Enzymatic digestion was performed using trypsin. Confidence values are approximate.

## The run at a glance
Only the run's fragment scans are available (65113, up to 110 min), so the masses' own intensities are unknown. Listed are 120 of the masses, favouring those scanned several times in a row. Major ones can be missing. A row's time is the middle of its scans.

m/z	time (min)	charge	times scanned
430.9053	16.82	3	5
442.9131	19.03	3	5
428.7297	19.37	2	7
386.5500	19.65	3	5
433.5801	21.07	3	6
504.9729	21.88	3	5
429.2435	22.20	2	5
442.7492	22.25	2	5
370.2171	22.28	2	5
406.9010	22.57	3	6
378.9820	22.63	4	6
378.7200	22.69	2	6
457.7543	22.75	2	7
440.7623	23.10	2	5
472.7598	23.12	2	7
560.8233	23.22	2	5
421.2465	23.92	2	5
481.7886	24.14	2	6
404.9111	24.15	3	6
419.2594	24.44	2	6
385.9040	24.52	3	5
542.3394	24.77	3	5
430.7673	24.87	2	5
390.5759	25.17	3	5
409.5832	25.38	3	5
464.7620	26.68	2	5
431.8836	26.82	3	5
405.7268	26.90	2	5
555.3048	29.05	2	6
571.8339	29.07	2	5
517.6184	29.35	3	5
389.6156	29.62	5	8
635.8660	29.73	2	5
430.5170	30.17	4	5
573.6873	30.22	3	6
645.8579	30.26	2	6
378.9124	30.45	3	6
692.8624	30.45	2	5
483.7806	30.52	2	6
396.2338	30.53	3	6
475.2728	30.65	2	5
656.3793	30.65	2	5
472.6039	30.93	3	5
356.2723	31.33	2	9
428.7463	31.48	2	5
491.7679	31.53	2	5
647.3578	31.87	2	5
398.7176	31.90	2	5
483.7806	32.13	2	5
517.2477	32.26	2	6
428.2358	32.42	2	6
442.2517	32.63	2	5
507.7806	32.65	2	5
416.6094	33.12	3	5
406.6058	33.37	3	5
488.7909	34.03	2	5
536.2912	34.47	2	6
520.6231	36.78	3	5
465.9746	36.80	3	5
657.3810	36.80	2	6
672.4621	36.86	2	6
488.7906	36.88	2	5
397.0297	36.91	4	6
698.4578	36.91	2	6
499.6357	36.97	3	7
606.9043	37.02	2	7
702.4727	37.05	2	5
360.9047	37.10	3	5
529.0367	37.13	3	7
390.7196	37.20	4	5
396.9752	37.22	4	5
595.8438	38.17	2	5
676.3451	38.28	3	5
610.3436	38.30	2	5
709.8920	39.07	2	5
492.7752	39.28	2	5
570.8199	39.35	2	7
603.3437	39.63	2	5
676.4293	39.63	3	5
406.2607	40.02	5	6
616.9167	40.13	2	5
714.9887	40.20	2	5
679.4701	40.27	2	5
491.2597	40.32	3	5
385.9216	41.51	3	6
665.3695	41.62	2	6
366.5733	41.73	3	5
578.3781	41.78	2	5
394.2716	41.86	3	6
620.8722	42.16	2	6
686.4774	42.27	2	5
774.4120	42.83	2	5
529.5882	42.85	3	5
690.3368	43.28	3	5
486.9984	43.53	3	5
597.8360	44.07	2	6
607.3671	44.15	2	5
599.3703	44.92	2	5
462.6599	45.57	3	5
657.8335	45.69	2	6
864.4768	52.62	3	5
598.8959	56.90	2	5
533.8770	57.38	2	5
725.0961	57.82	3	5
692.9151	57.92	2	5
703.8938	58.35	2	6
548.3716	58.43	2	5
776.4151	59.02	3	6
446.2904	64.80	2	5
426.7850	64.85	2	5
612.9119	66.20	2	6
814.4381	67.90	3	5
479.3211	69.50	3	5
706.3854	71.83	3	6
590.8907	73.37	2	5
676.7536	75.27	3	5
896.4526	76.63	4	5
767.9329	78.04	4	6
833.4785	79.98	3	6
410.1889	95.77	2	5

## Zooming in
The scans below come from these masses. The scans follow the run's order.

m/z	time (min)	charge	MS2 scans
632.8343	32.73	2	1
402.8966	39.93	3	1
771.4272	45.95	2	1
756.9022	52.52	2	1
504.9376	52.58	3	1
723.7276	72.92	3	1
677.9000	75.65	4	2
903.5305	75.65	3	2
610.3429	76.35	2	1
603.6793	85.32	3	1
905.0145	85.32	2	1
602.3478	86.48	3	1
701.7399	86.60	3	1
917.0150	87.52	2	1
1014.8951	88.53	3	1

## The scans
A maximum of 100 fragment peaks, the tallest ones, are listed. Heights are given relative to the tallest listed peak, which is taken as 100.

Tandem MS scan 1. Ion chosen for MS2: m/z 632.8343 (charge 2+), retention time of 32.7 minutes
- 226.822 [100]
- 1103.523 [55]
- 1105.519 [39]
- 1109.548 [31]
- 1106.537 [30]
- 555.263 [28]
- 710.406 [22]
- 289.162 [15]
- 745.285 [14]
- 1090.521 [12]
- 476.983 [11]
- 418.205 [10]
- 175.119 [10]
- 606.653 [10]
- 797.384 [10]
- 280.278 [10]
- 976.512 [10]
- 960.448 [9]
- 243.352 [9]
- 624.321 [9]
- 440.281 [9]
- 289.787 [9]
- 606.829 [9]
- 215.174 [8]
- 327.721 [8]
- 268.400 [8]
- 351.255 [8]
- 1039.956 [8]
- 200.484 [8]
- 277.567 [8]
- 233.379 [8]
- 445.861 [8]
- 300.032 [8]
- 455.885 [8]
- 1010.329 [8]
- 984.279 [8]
Peak annotations:
* 555.26 = y4
* 710.41 = b3
* 289.16 = y2
* 418.21 = y3
* 175.12 = y1
* 797.38 = y6
* 976.51 = b5
* 624.32 = parent-17^2+
* 440.28 = a1
First choice: [TMTpro]-YLEHENR
Match probability: 98%

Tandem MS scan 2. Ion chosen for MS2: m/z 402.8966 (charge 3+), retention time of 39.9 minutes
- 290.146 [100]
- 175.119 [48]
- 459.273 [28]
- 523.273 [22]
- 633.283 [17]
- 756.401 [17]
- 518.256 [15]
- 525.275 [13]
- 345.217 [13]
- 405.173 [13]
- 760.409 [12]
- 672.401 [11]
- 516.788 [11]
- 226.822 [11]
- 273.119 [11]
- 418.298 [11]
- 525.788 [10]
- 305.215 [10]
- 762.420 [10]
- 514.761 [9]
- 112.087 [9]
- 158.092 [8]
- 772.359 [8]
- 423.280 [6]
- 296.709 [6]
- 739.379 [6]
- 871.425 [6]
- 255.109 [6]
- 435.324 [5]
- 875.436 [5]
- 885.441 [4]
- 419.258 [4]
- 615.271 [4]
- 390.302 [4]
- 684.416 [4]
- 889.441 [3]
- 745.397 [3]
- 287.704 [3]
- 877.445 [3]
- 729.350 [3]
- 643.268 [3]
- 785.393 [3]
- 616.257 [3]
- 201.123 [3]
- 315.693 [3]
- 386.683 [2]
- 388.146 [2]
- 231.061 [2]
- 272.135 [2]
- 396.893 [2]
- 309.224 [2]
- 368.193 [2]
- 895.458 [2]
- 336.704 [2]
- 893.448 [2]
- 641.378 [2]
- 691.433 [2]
Peak annotations:
* 290.15 = y2
* 175.12 = y1
* 459.27 = b5^2+
* 633.28 = y5
* 518.26 = y4
* 345.22 = b3^2+
* 405.17 = y3
* 672.40 = b3-17
* 516.79 = b6^2+
* 273.12 = y2-17
* 418.30 = b1
* 305.22 = whole tag
* 112.09 = imm(R-17)
* 158.09 = y1-17
* 772.36 = y6-17
* 615.27 = y5-18
* 390.30 = a1
* 287.70 = b2^2+
* 616.26 = y5-17
* 386.68 = y6-17^2+
* 388.15 = y3-17
* 231.06 = int DD
* 272.14 = y2-18
* 396.89 = parent-18^3+
* 336.70 = b3-17^2+
First choice: [TMTpro]-LRDIDDR
Match probability: 99%

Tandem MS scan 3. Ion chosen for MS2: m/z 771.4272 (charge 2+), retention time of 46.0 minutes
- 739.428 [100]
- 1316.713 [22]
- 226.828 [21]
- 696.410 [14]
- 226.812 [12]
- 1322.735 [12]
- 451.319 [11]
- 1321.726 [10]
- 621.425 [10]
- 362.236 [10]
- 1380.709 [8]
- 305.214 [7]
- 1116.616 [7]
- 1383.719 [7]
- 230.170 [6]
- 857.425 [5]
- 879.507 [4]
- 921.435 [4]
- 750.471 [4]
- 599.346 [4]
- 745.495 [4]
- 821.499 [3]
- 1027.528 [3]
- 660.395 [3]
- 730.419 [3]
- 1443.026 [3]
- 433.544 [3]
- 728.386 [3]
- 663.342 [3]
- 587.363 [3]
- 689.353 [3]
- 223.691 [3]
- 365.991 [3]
Peak annotations:
* 739.43 = parent-64^2+
* 451.32 = y1
* 621.43 = y3
* 362.24 = b1
* 305.21 = whole tag
* 1116.62 = y8-64
* 879.51 = y5
* 921.44 = b6
* 750.47 = y4
* 599.35 = b4-64
* 728.39 = b5-64
* 663.34 = b4
First choice: [TMTpro]-GPGM[Oxidation]EEGLK[TMTpro]
Match probability: 90%

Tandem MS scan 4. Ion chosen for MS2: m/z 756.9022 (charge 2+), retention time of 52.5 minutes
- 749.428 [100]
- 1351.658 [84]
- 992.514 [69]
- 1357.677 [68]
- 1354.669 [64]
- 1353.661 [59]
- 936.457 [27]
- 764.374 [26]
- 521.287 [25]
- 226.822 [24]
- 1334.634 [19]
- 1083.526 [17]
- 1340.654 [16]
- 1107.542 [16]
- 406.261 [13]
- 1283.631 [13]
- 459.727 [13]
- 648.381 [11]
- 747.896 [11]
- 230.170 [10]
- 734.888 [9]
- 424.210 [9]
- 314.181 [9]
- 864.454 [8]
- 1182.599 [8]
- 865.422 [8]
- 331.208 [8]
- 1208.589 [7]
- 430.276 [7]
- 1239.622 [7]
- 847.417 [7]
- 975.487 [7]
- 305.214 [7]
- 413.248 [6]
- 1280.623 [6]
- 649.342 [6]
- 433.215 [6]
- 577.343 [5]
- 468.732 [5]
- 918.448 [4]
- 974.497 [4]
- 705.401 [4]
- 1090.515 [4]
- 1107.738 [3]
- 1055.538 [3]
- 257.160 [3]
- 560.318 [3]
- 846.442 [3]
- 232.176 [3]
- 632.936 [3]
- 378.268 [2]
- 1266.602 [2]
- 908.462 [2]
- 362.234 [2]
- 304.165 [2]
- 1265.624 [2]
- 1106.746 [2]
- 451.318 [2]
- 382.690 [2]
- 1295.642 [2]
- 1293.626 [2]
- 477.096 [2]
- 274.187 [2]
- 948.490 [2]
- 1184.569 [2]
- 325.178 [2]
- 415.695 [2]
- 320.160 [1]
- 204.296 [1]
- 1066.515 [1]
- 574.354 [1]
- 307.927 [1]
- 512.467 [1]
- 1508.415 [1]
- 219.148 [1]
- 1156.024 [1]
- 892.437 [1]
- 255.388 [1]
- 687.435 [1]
Peak annotations:
* 749.43 = y7
* 992.51 = y9
* 936.46 = b6
* 764.37 = b4
* 521.29 = b2
* 1083.53 = b7
* 1107.54 = y10
* 406.26 = b1
* 648.38 = y6
* 747.90 = parent-18^2+
* 314.18 = y3-17
* 864.45 = y8
* 1182.60 = b8
* 865.42 = b5
* 331.21 = y3
* 430.28 = y4
* 1239.62 = b9
* 847.42 = b5-18
* 975.49 = y9-17
* 305.21 = whole tag
* 413.25 = y4-17
* 649.34 = b3
* 577.34 = y5
* 918.45 = b6-18
* 974.50 = y9-18
* 1090.52 = y10-17
* 257.16 = y2-17
* 560.32 = y5-17
* 846.44 = y8-18
* 378.27 = a1
* 908.46 = a6
* 304.17 = int FVG
* 274.19 = y2
* 320.16 = int TAF
First choice: [TMTpro]-TDQDTAFVGVR
Match probability: 99%

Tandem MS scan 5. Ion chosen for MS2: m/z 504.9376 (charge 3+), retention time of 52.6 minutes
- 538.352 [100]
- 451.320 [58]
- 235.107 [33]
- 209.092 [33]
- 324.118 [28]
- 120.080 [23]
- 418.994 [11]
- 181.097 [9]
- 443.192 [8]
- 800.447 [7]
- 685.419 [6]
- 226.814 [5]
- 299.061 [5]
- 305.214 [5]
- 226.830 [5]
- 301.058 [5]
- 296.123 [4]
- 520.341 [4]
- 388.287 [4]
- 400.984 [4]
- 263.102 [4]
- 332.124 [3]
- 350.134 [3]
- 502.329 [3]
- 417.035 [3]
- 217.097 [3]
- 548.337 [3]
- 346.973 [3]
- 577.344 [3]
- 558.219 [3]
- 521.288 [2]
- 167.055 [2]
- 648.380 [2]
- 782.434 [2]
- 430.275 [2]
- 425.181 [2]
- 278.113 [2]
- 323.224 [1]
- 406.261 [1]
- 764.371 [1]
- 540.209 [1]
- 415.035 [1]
The same neutral mass as scan 4, in a different charge state and at about the same time. Recurring here: that scan's b1, b2, b4, y4, y5 and y6.
Peak annotations:
* 120.08 = imm(F)
* 305.21 = whole tag
* 577.34 = y5
* 521.29 = b2
* 648.38 = y6
* 430.28 = y4
* 406.26 = b1
* 764.37 = b4
First choice: [TMTpro]-TDQDTAFVGVR
Match probability: 90%

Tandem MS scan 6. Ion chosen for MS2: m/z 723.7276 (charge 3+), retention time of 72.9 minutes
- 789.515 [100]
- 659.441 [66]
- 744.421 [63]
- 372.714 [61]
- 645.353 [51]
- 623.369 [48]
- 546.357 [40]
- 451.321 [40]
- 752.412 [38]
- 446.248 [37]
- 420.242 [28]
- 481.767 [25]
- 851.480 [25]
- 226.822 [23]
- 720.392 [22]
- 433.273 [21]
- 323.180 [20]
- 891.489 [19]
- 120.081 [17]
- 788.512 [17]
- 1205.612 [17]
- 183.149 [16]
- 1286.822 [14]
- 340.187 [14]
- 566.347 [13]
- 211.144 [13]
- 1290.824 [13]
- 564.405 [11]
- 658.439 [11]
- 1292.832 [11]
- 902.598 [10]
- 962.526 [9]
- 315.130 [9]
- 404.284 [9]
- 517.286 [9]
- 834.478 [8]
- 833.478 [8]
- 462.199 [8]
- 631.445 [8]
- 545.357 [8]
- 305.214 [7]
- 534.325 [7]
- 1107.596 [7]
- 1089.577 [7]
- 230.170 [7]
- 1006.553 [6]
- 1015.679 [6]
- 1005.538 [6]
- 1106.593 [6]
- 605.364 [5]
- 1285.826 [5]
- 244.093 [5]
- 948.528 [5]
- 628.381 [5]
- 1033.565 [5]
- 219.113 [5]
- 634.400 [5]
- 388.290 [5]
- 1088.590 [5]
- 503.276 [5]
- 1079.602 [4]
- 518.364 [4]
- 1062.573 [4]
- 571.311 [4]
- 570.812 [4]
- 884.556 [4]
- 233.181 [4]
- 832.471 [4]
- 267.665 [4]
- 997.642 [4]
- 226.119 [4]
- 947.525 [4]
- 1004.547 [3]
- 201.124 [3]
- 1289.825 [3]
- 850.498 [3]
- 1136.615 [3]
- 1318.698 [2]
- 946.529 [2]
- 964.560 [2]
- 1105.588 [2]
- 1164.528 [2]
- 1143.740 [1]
Peak annotations:
* 744.42 = b4
* 645.35 = b3
* 623.37 = y3
* 451.32 = y1
* 752.41 = y4
* 420.24 = b1
* 851.48 = y5
* 891.49 = b5
* 120.08 = imm(F)
* 1205.61 = b9
* 566.35 = y2
* 962.53 = b6
* 315.13 = int AAGD
* 305.21 = whole tag
* 605.36 = y3-18
* 244.09 = int AGD
* 1033.57 = b7
* 1062.57 = y7-17
* 1136.62 = y8
* 1318.70 = b10
* 964.56 = y6
First choice: [TMTpro]-DPQVFAAGDIVEGDK[TMTpro]
Match probability: 99%

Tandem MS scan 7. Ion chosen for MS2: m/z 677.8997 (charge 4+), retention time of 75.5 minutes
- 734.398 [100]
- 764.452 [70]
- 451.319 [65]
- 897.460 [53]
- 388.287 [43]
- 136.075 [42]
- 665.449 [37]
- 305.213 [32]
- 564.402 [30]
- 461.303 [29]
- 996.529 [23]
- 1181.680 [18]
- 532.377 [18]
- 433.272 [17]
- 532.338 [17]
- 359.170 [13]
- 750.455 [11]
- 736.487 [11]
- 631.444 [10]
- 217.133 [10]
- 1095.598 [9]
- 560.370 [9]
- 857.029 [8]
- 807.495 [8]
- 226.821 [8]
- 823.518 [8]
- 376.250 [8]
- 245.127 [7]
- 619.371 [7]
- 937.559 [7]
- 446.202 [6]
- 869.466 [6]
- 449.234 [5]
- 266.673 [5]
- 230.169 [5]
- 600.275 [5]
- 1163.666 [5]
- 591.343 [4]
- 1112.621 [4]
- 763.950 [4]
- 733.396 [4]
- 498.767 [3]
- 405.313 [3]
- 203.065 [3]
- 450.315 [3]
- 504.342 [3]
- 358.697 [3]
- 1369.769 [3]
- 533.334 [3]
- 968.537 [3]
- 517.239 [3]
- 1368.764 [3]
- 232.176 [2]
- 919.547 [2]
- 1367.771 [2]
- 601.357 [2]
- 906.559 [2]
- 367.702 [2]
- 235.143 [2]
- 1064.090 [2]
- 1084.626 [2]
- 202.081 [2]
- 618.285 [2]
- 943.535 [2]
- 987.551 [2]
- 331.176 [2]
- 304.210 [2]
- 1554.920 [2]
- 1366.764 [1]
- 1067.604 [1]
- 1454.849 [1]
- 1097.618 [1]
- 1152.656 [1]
Peak annotations:
* 734.40 = b5
* 764.45 = b9^2+
* 451.32 = y1
* 897.46 = b6
* 136.08 = imm(Y)
* 665.45 = y3
* 305.21 = whole tag
* 564.40 = y2
* 996.53 = b7
* 1181.68 = y8
* 532.38 = int VK[TMTpro]
* 433.27 = b2
* 532.34 = b3
* 359.17 = int PFN
* 736.49 = y4
* 631.44 = int VVK[TMTpro]
* 217.13 = int PF-28
* 1095.60 = b8
* 857.03 = y10^2+
* 807.50 = y9^2+
* 823.52 = y5
* 376.25 = b1
* 245.13 = int PF
* 619.37 = b4
* 937.56 = y6
* 446.20 = int PFNS
* 869.47 = a6
* 1163.67 = y8-18
* 591.34 = y8^2+
* 203.07 = int SD
* 504.34 = a3
* 968.54 = a7
* 517.24 = int PFNSA
* 919.55 = y6-18
* 601.36 = b4-18
* 906.56 = y11^2+
* 1064.09 = b15-18^2+
* 1084.63 = y7
* 202.08 = int NS
* 618.29 = int PFNSAT
* 943.54 = b12^2+
* 1067.60 = y7-17
First choice: [TMTpro]-AGVSDYVVK[TMTpro]PFNSATLK[TMTpro]
Match probability: 99%

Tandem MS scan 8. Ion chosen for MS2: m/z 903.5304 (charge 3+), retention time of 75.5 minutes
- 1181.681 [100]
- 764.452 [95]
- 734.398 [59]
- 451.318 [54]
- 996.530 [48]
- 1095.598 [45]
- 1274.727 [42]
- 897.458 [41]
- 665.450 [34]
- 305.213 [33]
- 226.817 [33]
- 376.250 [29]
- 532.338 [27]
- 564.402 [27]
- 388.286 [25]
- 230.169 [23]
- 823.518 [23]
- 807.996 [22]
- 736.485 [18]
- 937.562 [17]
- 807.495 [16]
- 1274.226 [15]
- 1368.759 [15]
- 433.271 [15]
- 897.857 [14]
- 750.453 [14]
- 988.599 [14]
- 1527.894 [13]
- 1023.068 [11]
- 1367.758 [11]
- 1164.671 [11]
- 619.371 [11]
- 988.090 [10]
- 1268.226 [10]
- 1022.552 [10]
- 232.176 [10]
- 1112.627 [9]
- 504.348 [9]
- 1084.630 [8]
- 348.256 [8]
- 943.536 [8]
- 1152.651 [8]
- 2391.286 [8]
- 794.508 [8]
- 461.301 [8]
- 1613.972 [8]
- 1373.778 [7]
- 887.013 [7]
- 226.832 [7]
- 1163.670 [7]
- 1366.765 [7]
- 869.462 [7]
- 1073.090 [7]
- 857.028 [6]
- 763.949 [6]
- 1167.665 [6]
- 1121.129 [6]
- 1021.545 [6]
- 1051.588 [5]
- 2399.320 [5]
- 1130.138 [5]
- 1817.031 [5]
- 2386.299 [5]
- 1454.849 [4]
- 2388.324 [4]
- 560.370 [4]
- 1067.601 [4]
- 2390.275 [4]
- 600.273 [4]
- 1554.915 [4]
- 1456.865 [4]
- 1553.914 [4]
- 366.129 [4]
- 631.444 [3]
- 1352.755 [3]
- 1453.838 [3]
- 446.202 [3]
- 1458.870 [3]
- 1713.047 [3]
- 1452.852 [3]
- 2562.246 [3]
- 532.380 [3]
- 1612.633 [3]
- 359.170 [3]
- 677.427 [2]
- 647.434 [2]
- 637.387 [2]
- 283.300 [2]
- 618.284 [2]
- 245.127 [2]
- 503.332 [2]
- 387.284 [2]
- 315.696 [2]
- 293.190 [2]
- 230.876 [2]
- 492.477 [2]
Same neutral mass as scan 7, in a different charge state and at about the same time. Recurring here: scan 7's y3, y4, y5, y6, y7, y8, y9^2+ and y10^2+.
Peak annotations:
* 1181.68 = y8
* 764.45 = b9^2+
* 734.40 = b5
* 451.32 = y1
* 996.53 = b7
* 1095.60 = b8
* 897.46 = b6
* 665.45 = y3
* 305.21 = whole tag
* 376.25 = b1
* 532.34 = b3
* 564.40 = y2
* 823.52 = y5
* 808.00 = y9^2+ isotope
* 736.49 = y4
* 937.56 = y6
* 807.50 = y9^2+
* 433.27 = b2
* 897.86 = parent-17^3+
* 988.60 = y12^2+ isotope
* 1527.89 = b9
* 619.37 = b4
* 988.09 = y12^2+
* 504.35 = a3
* 1084.63 = y7
* 348.26 = a1
* 943.54 = b12^2+
* 794.51 = int YVVK[TMTpro]
* 1613.97 = y9
* 1163.67 = y8-18
* 869.46 = a6
* 1073.09 = b15^2+
* 857.03 = y10^2+
* 1121.13 = b16-17^2+
* 1130.14 = y15-17^2+
* 1067.60 = y7-17
* 366.13 = int SDY
* 631.44 = int VVK[TMTpro]
* 446.20 = int PFNS
* 1713.05 = y10
* 532.38 = int VK[TMTpro]
* 359.17 = int PFN
* 677.43 = int K[TMTpro]PF
* 647.43 = y3-18
* 618.28 = int PFNSAT
* 245.13 = int PF
First choice: [TMTpro]-AGVSDYVVK[TMTpro]PFNSATLK[TMTpro]
Match probability: 99%

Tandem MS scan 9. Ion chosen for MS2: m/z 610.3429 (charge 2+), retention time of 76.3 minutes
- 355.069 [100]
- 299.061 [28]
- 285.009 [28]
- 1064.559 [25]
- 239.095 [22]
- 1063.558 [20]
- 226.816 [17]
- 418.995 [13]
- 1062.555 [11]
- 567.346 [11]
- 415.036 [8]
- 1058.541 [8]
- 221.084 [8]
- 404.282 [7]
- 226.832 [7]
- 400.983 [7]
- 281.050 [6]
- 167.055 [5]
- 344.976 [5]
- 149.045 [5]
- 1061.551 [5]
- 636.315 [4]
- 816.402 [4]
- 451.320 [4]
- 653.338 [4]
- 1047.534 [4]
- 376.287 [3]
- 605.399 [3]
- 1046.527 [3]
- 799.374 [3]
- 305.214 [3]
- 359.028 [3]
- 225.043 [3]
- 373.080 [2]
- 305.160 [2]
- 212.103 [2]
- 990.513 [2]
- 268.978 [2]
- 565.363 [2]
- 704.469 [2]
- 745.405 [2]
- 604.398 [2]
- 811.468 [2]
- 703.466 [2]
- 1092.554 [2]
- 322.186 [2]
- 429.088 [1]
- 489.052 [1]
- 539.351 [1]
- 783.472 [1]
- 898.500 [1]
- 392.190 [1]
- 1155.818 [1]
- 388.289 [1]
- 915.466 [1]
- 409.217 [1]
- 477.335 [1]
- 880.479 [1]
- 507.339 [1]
Peak annotations:
* 567.35 = b2
* 404.28 = b1
* 636.32 = y5-17
* 816.40 = y6
* 653.34 = y5
* 376.29 = a1
* 799.37 = y6-17
* 305.21 = whole tag
* 305.16 = y2-17
* 811.47 = b4
* 322.19 = y2
* 539.35 = a2
* 783.47 = a4
* 898.50 = b5
* 392.19 = y3-17
* 409.22 = y3
* 880.48 = b5-18
First choice: [TMTpro]-VYPFSFR
Match probability: 90%

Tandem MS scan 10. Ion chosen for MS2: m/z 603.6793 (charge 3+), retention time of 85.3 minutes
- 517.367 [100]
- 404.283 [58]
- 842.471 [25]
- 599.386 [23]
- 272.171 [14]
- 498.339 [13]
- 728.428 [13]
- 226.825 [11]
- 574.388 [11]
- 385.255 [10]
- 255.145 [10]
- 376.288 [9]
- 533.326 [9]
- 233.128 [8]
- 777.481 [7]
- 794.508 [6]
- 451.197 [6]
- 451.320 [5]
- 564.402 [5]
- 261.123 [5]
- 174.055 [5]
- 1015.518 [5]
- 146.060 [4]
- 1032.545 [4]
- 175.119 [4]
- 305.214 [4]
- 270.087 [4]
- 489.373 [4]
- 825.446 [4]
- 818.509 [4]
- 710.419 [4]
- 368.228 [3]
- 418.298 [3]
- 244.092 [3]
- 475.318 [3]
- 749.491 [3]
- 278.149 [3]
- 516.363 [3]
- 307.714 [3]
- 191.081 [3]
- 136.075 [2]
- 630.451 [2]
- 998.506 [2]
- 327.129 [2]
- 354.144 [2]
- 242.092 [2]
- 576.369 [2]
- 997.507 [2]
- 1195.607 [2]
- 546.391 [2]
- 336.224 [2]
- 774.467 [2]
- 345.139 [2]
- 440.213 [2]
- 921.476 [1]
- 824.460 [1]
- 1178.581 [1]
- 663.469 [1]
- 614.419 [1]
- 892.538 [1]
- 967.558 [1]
Peak annotations:
* 517.37 = b2
* 404.28 = b1
* 842.47 = y7
* 599.39 = y5
* 272.17 = y2
* 498.34 = y4
* 728.43 = y6
* 385.26 = y3
* 255.15 = y2-17
* 376.29 = a1
* 233.13 = int PY-28
* 777.48 = b4
* 451.20 = int PYW[Trp->Kynurenin]
* 261.12 = int PY
* 1015.52 = y8-17
* 1032.55 = y8
* 175.12 = y1
* 305.21 = whole tag
* 489.37 = a2
* 825.45 = y7-17
* 710.42 = y6-18
* 368.23 = y3-17
* 244.09 = int NE
* 749.49 = a4
* 136.08 = imm(Y)
* 327.13 = int NET-18
* 354.14 = int YW[Trp->Kynurenin]
* 1195.61 = y9
* 345.14 = int NET
* 824.46 = y7-18
* 1178.58 = y9-17
* 614.42 = b3
* 967.56 = b5
First choice: [TMTpro]-VIPYW[Trp->Kynurenin]NETILPR
Match probability: 90%

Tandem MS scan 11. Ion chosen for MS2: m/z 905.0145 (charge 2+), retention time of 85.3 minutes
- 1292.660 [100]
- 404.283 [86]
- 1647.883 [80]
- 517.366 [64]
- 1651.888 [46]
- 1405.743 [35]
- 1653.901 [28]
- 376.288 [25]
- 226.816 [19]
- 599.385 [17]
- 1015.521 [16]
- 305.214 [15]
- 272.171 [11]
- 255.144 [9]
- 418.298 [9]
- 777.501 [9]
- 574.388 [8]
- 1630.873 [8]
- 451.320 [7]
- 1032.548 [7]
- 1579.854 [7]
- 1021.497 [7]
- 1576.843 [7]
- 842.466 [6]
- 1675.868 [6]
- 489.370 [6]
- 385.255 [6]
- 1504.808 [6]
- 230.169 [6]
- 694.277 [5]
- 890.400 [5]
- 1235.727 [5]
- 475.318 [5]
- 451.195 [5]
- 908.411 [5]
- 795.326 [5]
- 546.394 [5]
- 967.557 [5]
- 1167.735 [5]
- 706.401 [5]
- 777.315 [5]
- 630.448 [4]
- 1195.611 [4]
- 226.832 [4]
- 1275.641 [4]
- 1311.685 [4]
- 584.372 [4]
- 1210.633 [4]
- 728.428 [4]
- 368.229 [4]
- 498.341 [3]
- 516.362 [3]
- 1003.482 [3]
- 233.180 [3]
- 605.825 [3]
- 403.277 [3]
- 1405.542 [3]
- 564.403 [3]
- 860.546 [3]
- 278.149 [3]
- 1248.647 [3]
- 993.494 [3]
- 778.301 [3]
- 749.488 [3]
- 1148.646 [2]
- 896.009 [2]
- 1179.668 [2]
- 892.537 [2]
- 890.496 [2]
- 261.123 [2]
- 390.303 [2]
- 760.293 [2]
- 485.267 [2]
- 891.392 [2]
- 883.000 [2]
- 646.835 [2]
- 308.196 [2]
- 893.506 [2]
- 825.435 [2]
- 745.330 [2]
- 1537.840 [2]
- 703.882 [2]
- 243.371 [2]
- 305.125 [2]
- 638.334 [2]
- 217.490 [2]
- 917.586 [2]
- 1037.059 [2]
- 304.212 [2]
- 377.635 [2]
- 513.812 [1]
The same neutral mass as scan 10, in a different charge state and at about the same time. Shared peaks include scan 10's y2, y3, y4, y5, y6, y7, y8 and y9.
Peak annotations:
* 1292.66 = y10
* 404.28 = b1
* 517.37 = b2
* 1405.74 = y11
* 376.29 = a1
* 599.39 = y5
* 1015.52 = y8-17
* 305.21 = whole tag
* 272.17 = y2
* 255.14 = y2-17
* 1032.55 = y8
* 842.47 = y7
* 489.37 = a2
* 385.26 = y3
* 694.28 = int PYW[Trp->Kynurenin]NE
* 451.20 = int PYW[Trp->Kynurenin]
* 795.33 = int PYW[Trp->Kynurenin]NET
* 967.56 = b5
* 1195.61 = y9
* 1275.64 = y10-17
* 1311.69 = b8
* 1210.63 = b7
* 728.43 = y6
* 368.23 = y3-17
* 498.34 = y4
* 896.01 = parent-18^2+
* 261.12 = int PY
* 646.84 = y10^2+
* 825.44 = y7-17
* 1537.84 = b10
* 305.13 = int W[Trp->Kynurenin]N
First choice: [TMTpro]-VIPYW[Trp->Kynurenin]NETILPR
Match probability: 90%

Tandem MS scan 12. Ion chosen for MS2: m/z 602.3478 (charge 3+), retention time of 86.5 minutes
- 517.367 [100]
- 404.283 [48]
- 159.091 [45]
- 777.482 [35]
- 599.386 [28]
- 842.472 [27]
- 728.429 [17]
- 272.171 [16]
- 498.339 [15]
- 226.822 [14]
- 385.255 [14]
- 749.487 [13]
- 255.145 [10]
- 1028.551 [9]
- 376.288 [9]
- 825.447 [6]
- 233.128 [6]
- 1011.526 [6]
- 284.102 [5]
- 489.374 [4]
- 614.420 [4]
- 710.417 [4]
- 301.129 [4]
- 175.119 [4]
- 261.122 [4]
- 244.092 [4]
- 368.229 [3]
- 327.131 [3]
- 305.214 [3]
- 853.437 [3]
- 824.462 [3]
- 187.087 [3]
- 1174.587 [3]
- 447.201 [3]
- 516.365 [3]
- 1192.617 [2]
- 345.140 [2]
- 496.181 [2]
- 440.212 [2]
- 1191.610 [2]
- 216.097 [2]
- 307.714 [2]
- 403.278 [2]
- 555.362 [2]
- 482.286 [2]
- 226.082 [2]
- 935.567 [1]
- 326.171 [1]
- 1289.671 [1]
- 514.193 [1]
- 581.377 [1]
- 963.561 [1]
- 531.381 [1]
Against scan 11, the neutral mass is about 3.99 Da lighter. Recurring here: that scan's b1, b2, y2, y3, y4, y5, y6 and y7. Shifted by that mass: that scan's b5 to 963.56, y8 to 1028.55, y9 to 1191.61.
Peak annotations:
* 517.37 = b2
* 404.28 = b1
* 159.09 = imm(W)
* 777.48 = b4
* 599.39 = y5
* 842.47 = y7
* 728.43 = y6
* 272.17 = y2
* 498.34 = y4
* 385.26 = y3
* 749.49 = a4
* 255.15 = y2-17
* 1028.55 = y8
* 376.29 = a1
* 825.45 = y7-17
* 233.13 = int PY-28
* 1011.53 = y8-17
* 489.37 = a2
* 614.42 = b3
* 710.42 = y6-18
* 301.13 = int WN
* 175.12 = y1
* 261.12 = int PY
* 244.09 = int NE
* 368.23 = y3-17
* 327.13 = int NET-18
* 305.21 = whole tag
* 824.46 = y7-18
* 1174.59 = y9-17
* 447.20 = int PYW
* 1192.62 = y9 isotope
* 345.14 = int NET
* 1191.61 = y9
* 216.10 = int NE-28
* 226.08 = int NE-18
* 935.57 = a5
* 581.38 = y5-18
* 963.56 = b5
First choice: [TMTpro]-VIPYWNETILPR
Match probability: 99%

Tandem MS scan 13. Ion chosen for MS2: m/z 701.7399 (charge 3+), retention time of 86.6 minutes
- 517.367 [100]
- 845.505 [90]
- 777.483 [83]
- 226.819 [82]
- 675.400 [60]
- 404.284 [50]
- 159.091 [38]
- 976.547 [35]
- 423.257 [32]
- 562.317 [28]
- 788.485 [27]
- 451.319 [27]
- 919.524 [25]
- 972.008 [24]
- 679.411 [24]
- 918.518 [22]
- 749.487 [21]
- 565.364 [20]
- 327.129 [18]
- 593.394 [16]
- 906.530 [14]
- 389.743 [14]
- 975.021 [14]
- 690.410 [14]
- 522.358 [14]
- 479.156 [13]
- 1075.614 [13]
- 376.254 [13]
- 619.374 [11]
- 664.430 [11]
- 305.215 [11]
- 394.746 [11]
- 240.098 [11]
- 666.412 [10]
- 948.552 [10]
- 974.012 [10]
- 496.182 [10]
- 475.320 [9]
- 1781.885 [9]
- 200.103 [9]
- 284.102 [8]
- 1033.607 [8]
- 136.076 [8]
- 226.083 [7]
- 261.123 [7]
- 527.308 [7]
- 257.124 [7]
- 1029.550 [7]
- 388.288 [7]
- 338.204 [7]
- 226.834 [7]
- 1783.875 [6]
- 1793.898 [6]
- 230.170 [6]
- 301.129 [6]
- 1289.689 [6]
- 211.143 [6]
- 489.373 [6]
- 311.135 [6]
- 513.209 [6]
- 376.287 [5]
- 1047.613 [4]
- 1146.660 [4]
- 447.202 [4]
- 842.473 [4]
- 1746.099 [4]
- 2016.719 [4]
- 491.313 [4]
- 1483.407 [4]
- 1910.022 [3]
Peak annotations:
* 451.32 = y1
* 679.41 = b4
* 593.39 = y3
* 906.53 = b6
* 522.36 = y2
* 376.25 = b1
* 664.43 = y4
* 305.22 = whole tag
* 475.32 = b2
First choice: [TMTpro]-AVFGVQFSDALAAAK[TMTpro]
Match probability: 90%

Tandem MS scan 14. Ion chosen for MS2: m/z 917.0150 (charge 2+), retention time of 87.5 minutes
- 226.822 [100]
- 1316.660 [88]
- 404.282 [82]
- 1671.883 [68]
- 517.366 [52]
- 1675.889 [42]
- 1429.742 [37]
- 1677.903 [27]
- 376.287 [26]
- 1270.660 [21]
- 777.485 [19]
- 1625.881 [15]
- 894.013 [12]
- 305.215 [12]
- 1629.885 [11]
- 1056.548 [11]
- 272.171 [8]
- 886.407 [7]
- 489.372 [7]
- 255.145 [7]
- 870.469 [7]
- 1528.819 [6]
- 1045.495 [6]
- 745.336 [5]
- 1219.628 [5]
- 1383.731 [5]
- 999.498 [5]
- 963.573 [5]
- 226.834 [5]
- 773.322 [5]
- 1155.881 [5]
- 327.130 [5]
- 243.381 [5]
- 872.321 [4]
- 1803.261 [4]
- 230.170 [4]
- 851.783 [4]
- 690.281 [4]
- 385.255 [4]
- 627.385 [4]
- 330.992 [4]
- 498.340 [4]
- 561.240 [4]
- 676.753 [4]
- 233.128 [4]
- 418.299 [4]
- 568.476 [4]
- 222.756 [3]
Compared with scan 12, this peptide measures about 27.99 Da heavier. Shared peaks include scan 12's b1, b2, b4, b5, y2, y3 and y4. Shifted by that mass: scan 12's y5 to 627.39, y7 to 870.47, y8 to 1056.55, y9 to 1219.63.
Peak annotations:
* 1316.66 = y10
* 404.28 = b1
* 517.37 = b2
* 1429.74 = y11
* 376.29 = a1
* 777.49 = b4
* 305.22 = whole tag
* 1056.55 = y8
* 272.17 = y2
* 489.37 = a2
* 255.15 = y2-17
* 870.47 = y7
* 1219.63 = y9
* 963.57 = b5
* 385.26 = y3
* 627.39 = y5
* 498.34 = y4
First choice: [TMTpro]-VIPYWNET[Formyl]ILPR
Match probability: 90%

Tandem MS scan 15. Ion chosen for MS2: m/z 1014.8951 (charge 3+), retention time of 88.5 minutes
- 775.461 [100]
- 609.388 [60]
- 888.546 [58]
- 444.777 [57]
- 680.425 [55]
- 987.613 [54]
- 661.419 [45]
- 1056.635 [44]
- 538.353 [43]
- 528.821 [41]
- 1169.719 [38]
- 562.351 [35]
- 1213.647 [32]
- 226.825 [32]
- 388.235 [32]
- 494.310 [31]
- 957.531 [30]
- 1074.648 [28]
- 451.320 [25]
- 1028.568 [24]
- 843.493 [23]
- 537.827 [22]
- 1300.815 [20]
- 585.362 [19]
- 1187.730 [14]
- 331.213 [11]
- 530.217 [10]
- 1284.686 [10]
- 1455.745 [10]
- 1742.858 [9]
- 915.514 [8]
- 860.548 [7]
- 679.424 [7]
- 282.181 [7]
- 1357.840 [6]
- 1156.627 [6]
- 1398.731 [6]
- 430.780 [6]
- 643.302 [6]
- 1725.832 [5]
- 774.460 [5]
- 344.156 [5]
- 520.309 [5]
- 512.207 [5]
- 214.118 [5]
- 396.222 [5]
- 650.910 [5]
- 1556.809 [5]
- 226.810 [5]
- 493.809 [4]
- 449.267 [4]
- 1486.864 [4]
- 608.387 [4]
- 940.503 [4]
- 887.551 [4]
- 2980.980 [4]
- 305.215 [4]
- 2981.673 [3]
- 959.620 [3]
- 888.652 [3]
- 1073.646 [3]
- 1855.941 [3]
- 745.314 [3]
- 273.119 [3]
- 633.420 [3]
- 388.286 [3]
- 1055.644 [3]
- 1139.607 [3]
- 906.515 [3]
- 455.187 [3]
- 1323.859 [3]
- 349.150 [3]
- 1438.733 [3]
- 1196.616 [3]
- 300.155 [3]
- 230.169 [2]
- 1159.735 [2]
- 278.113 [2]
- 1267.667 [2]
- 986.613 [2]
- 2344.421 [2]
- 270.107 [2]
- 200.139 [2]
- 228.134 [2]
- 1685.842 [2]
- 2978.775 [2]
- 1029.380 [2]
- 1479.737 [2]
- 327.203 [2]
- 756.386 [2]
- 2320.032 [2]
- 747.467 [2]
Peak annotations:
* 775.46 = b5
* 609.39 = y3
* 888.55 = b6
* 680.43 = y4
* 987.61 = b7
* 661.42 = b4
* 1056.64 = b8-18
* 538.35 = y2
* 1169.72 = b9-18
* 562.35 = b3
* 1213.65 = y9
* 957.53 = y6
* 1074.65 = b8
* 451.32 = y1
* 1028.57 = y7
* 843.49 = y5
* 1300.82 = b10
* 1187.73 = b9
* 1284.69 = y10
* 1455.75 = y12
* 1742.86 = y15
* 860.55 = a6
* 1357.84 = b11
* 1156.63 = y8
* 1398.73 = y11
* 1725.83 = y15-17
* 344.16 = int TGNA
* 214.12 = int VN
* 1556.81 = y13
* 449.27 = b2
* 1486.86 = b12
* 940.50 = y6-17
* 305.22 = whole tag
* 959.62 = a7
* 1855.94 = y16
* 273.12 = int TGN
* 633.42 = a4
* 1139.61 = y8-17
* 349.15 = int ANY
* 1438.73 = y12-17
* 1196.62 = y9-17
* 300.16 = int IGE
* 1159.74 = a9
* 278.11 = int NY
* 1267.67 = y10-17
* 200.14 = int NI-28
* 228.13 = int NI
* 1685.84 = y14
* 327.20 = int IVN
* 747.47 = a5
First choice: [TMTpro]-GSIVNIVSIIGETGNAGQANYAASK[TMTpro]
Match probability: 99%

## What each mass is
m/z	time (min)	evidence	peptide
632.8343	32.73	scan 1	[TMTpro]-YLEHENR
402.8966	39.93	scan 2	[TMTpro]-LRDIDDR
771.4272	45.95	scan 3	[TMTpro]-GPGM[Oxidation]EEGLK[TMTpro]
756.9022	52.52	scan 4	[TMTpro]-TDQDTAFVGVR
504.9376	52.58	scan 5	[TMTpro]-TDQDTAFVGVR
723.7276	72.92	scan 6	[TMTpro]-DPQVFAAGDIVEGDK[TMTpro]
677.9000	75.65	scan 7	[TMTpro]-AGVSDYVVK[TMTpro]PFNSATLK[TMTpro]
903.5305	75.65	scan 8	[TMTpro]-AGVSDYVVK[TMTpro]PFNSATLK[TMTpro]
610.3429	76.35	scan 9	[TMTpro]-VYPFSFR
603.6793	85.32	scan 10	[TMTpro]-VIPYW[Trp->Kynurenin]NETILPR
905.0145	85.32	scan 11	[TMTpro]-VIPYW[Trp->Kynurenin]NETILPR
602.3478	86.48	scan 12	[TMTpro]-VIPYWNETILPR
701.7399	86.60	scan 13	[TMTpro]-AVFGVQFSDALAAAK[TMTpro]
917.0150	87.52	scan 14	[TMTpro]-VIPYWNET[Formyl]ILPR
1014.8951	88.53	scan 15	[TMTpro]-GSIVNIVSIIGETGNAGQANYAASK[TMTpro]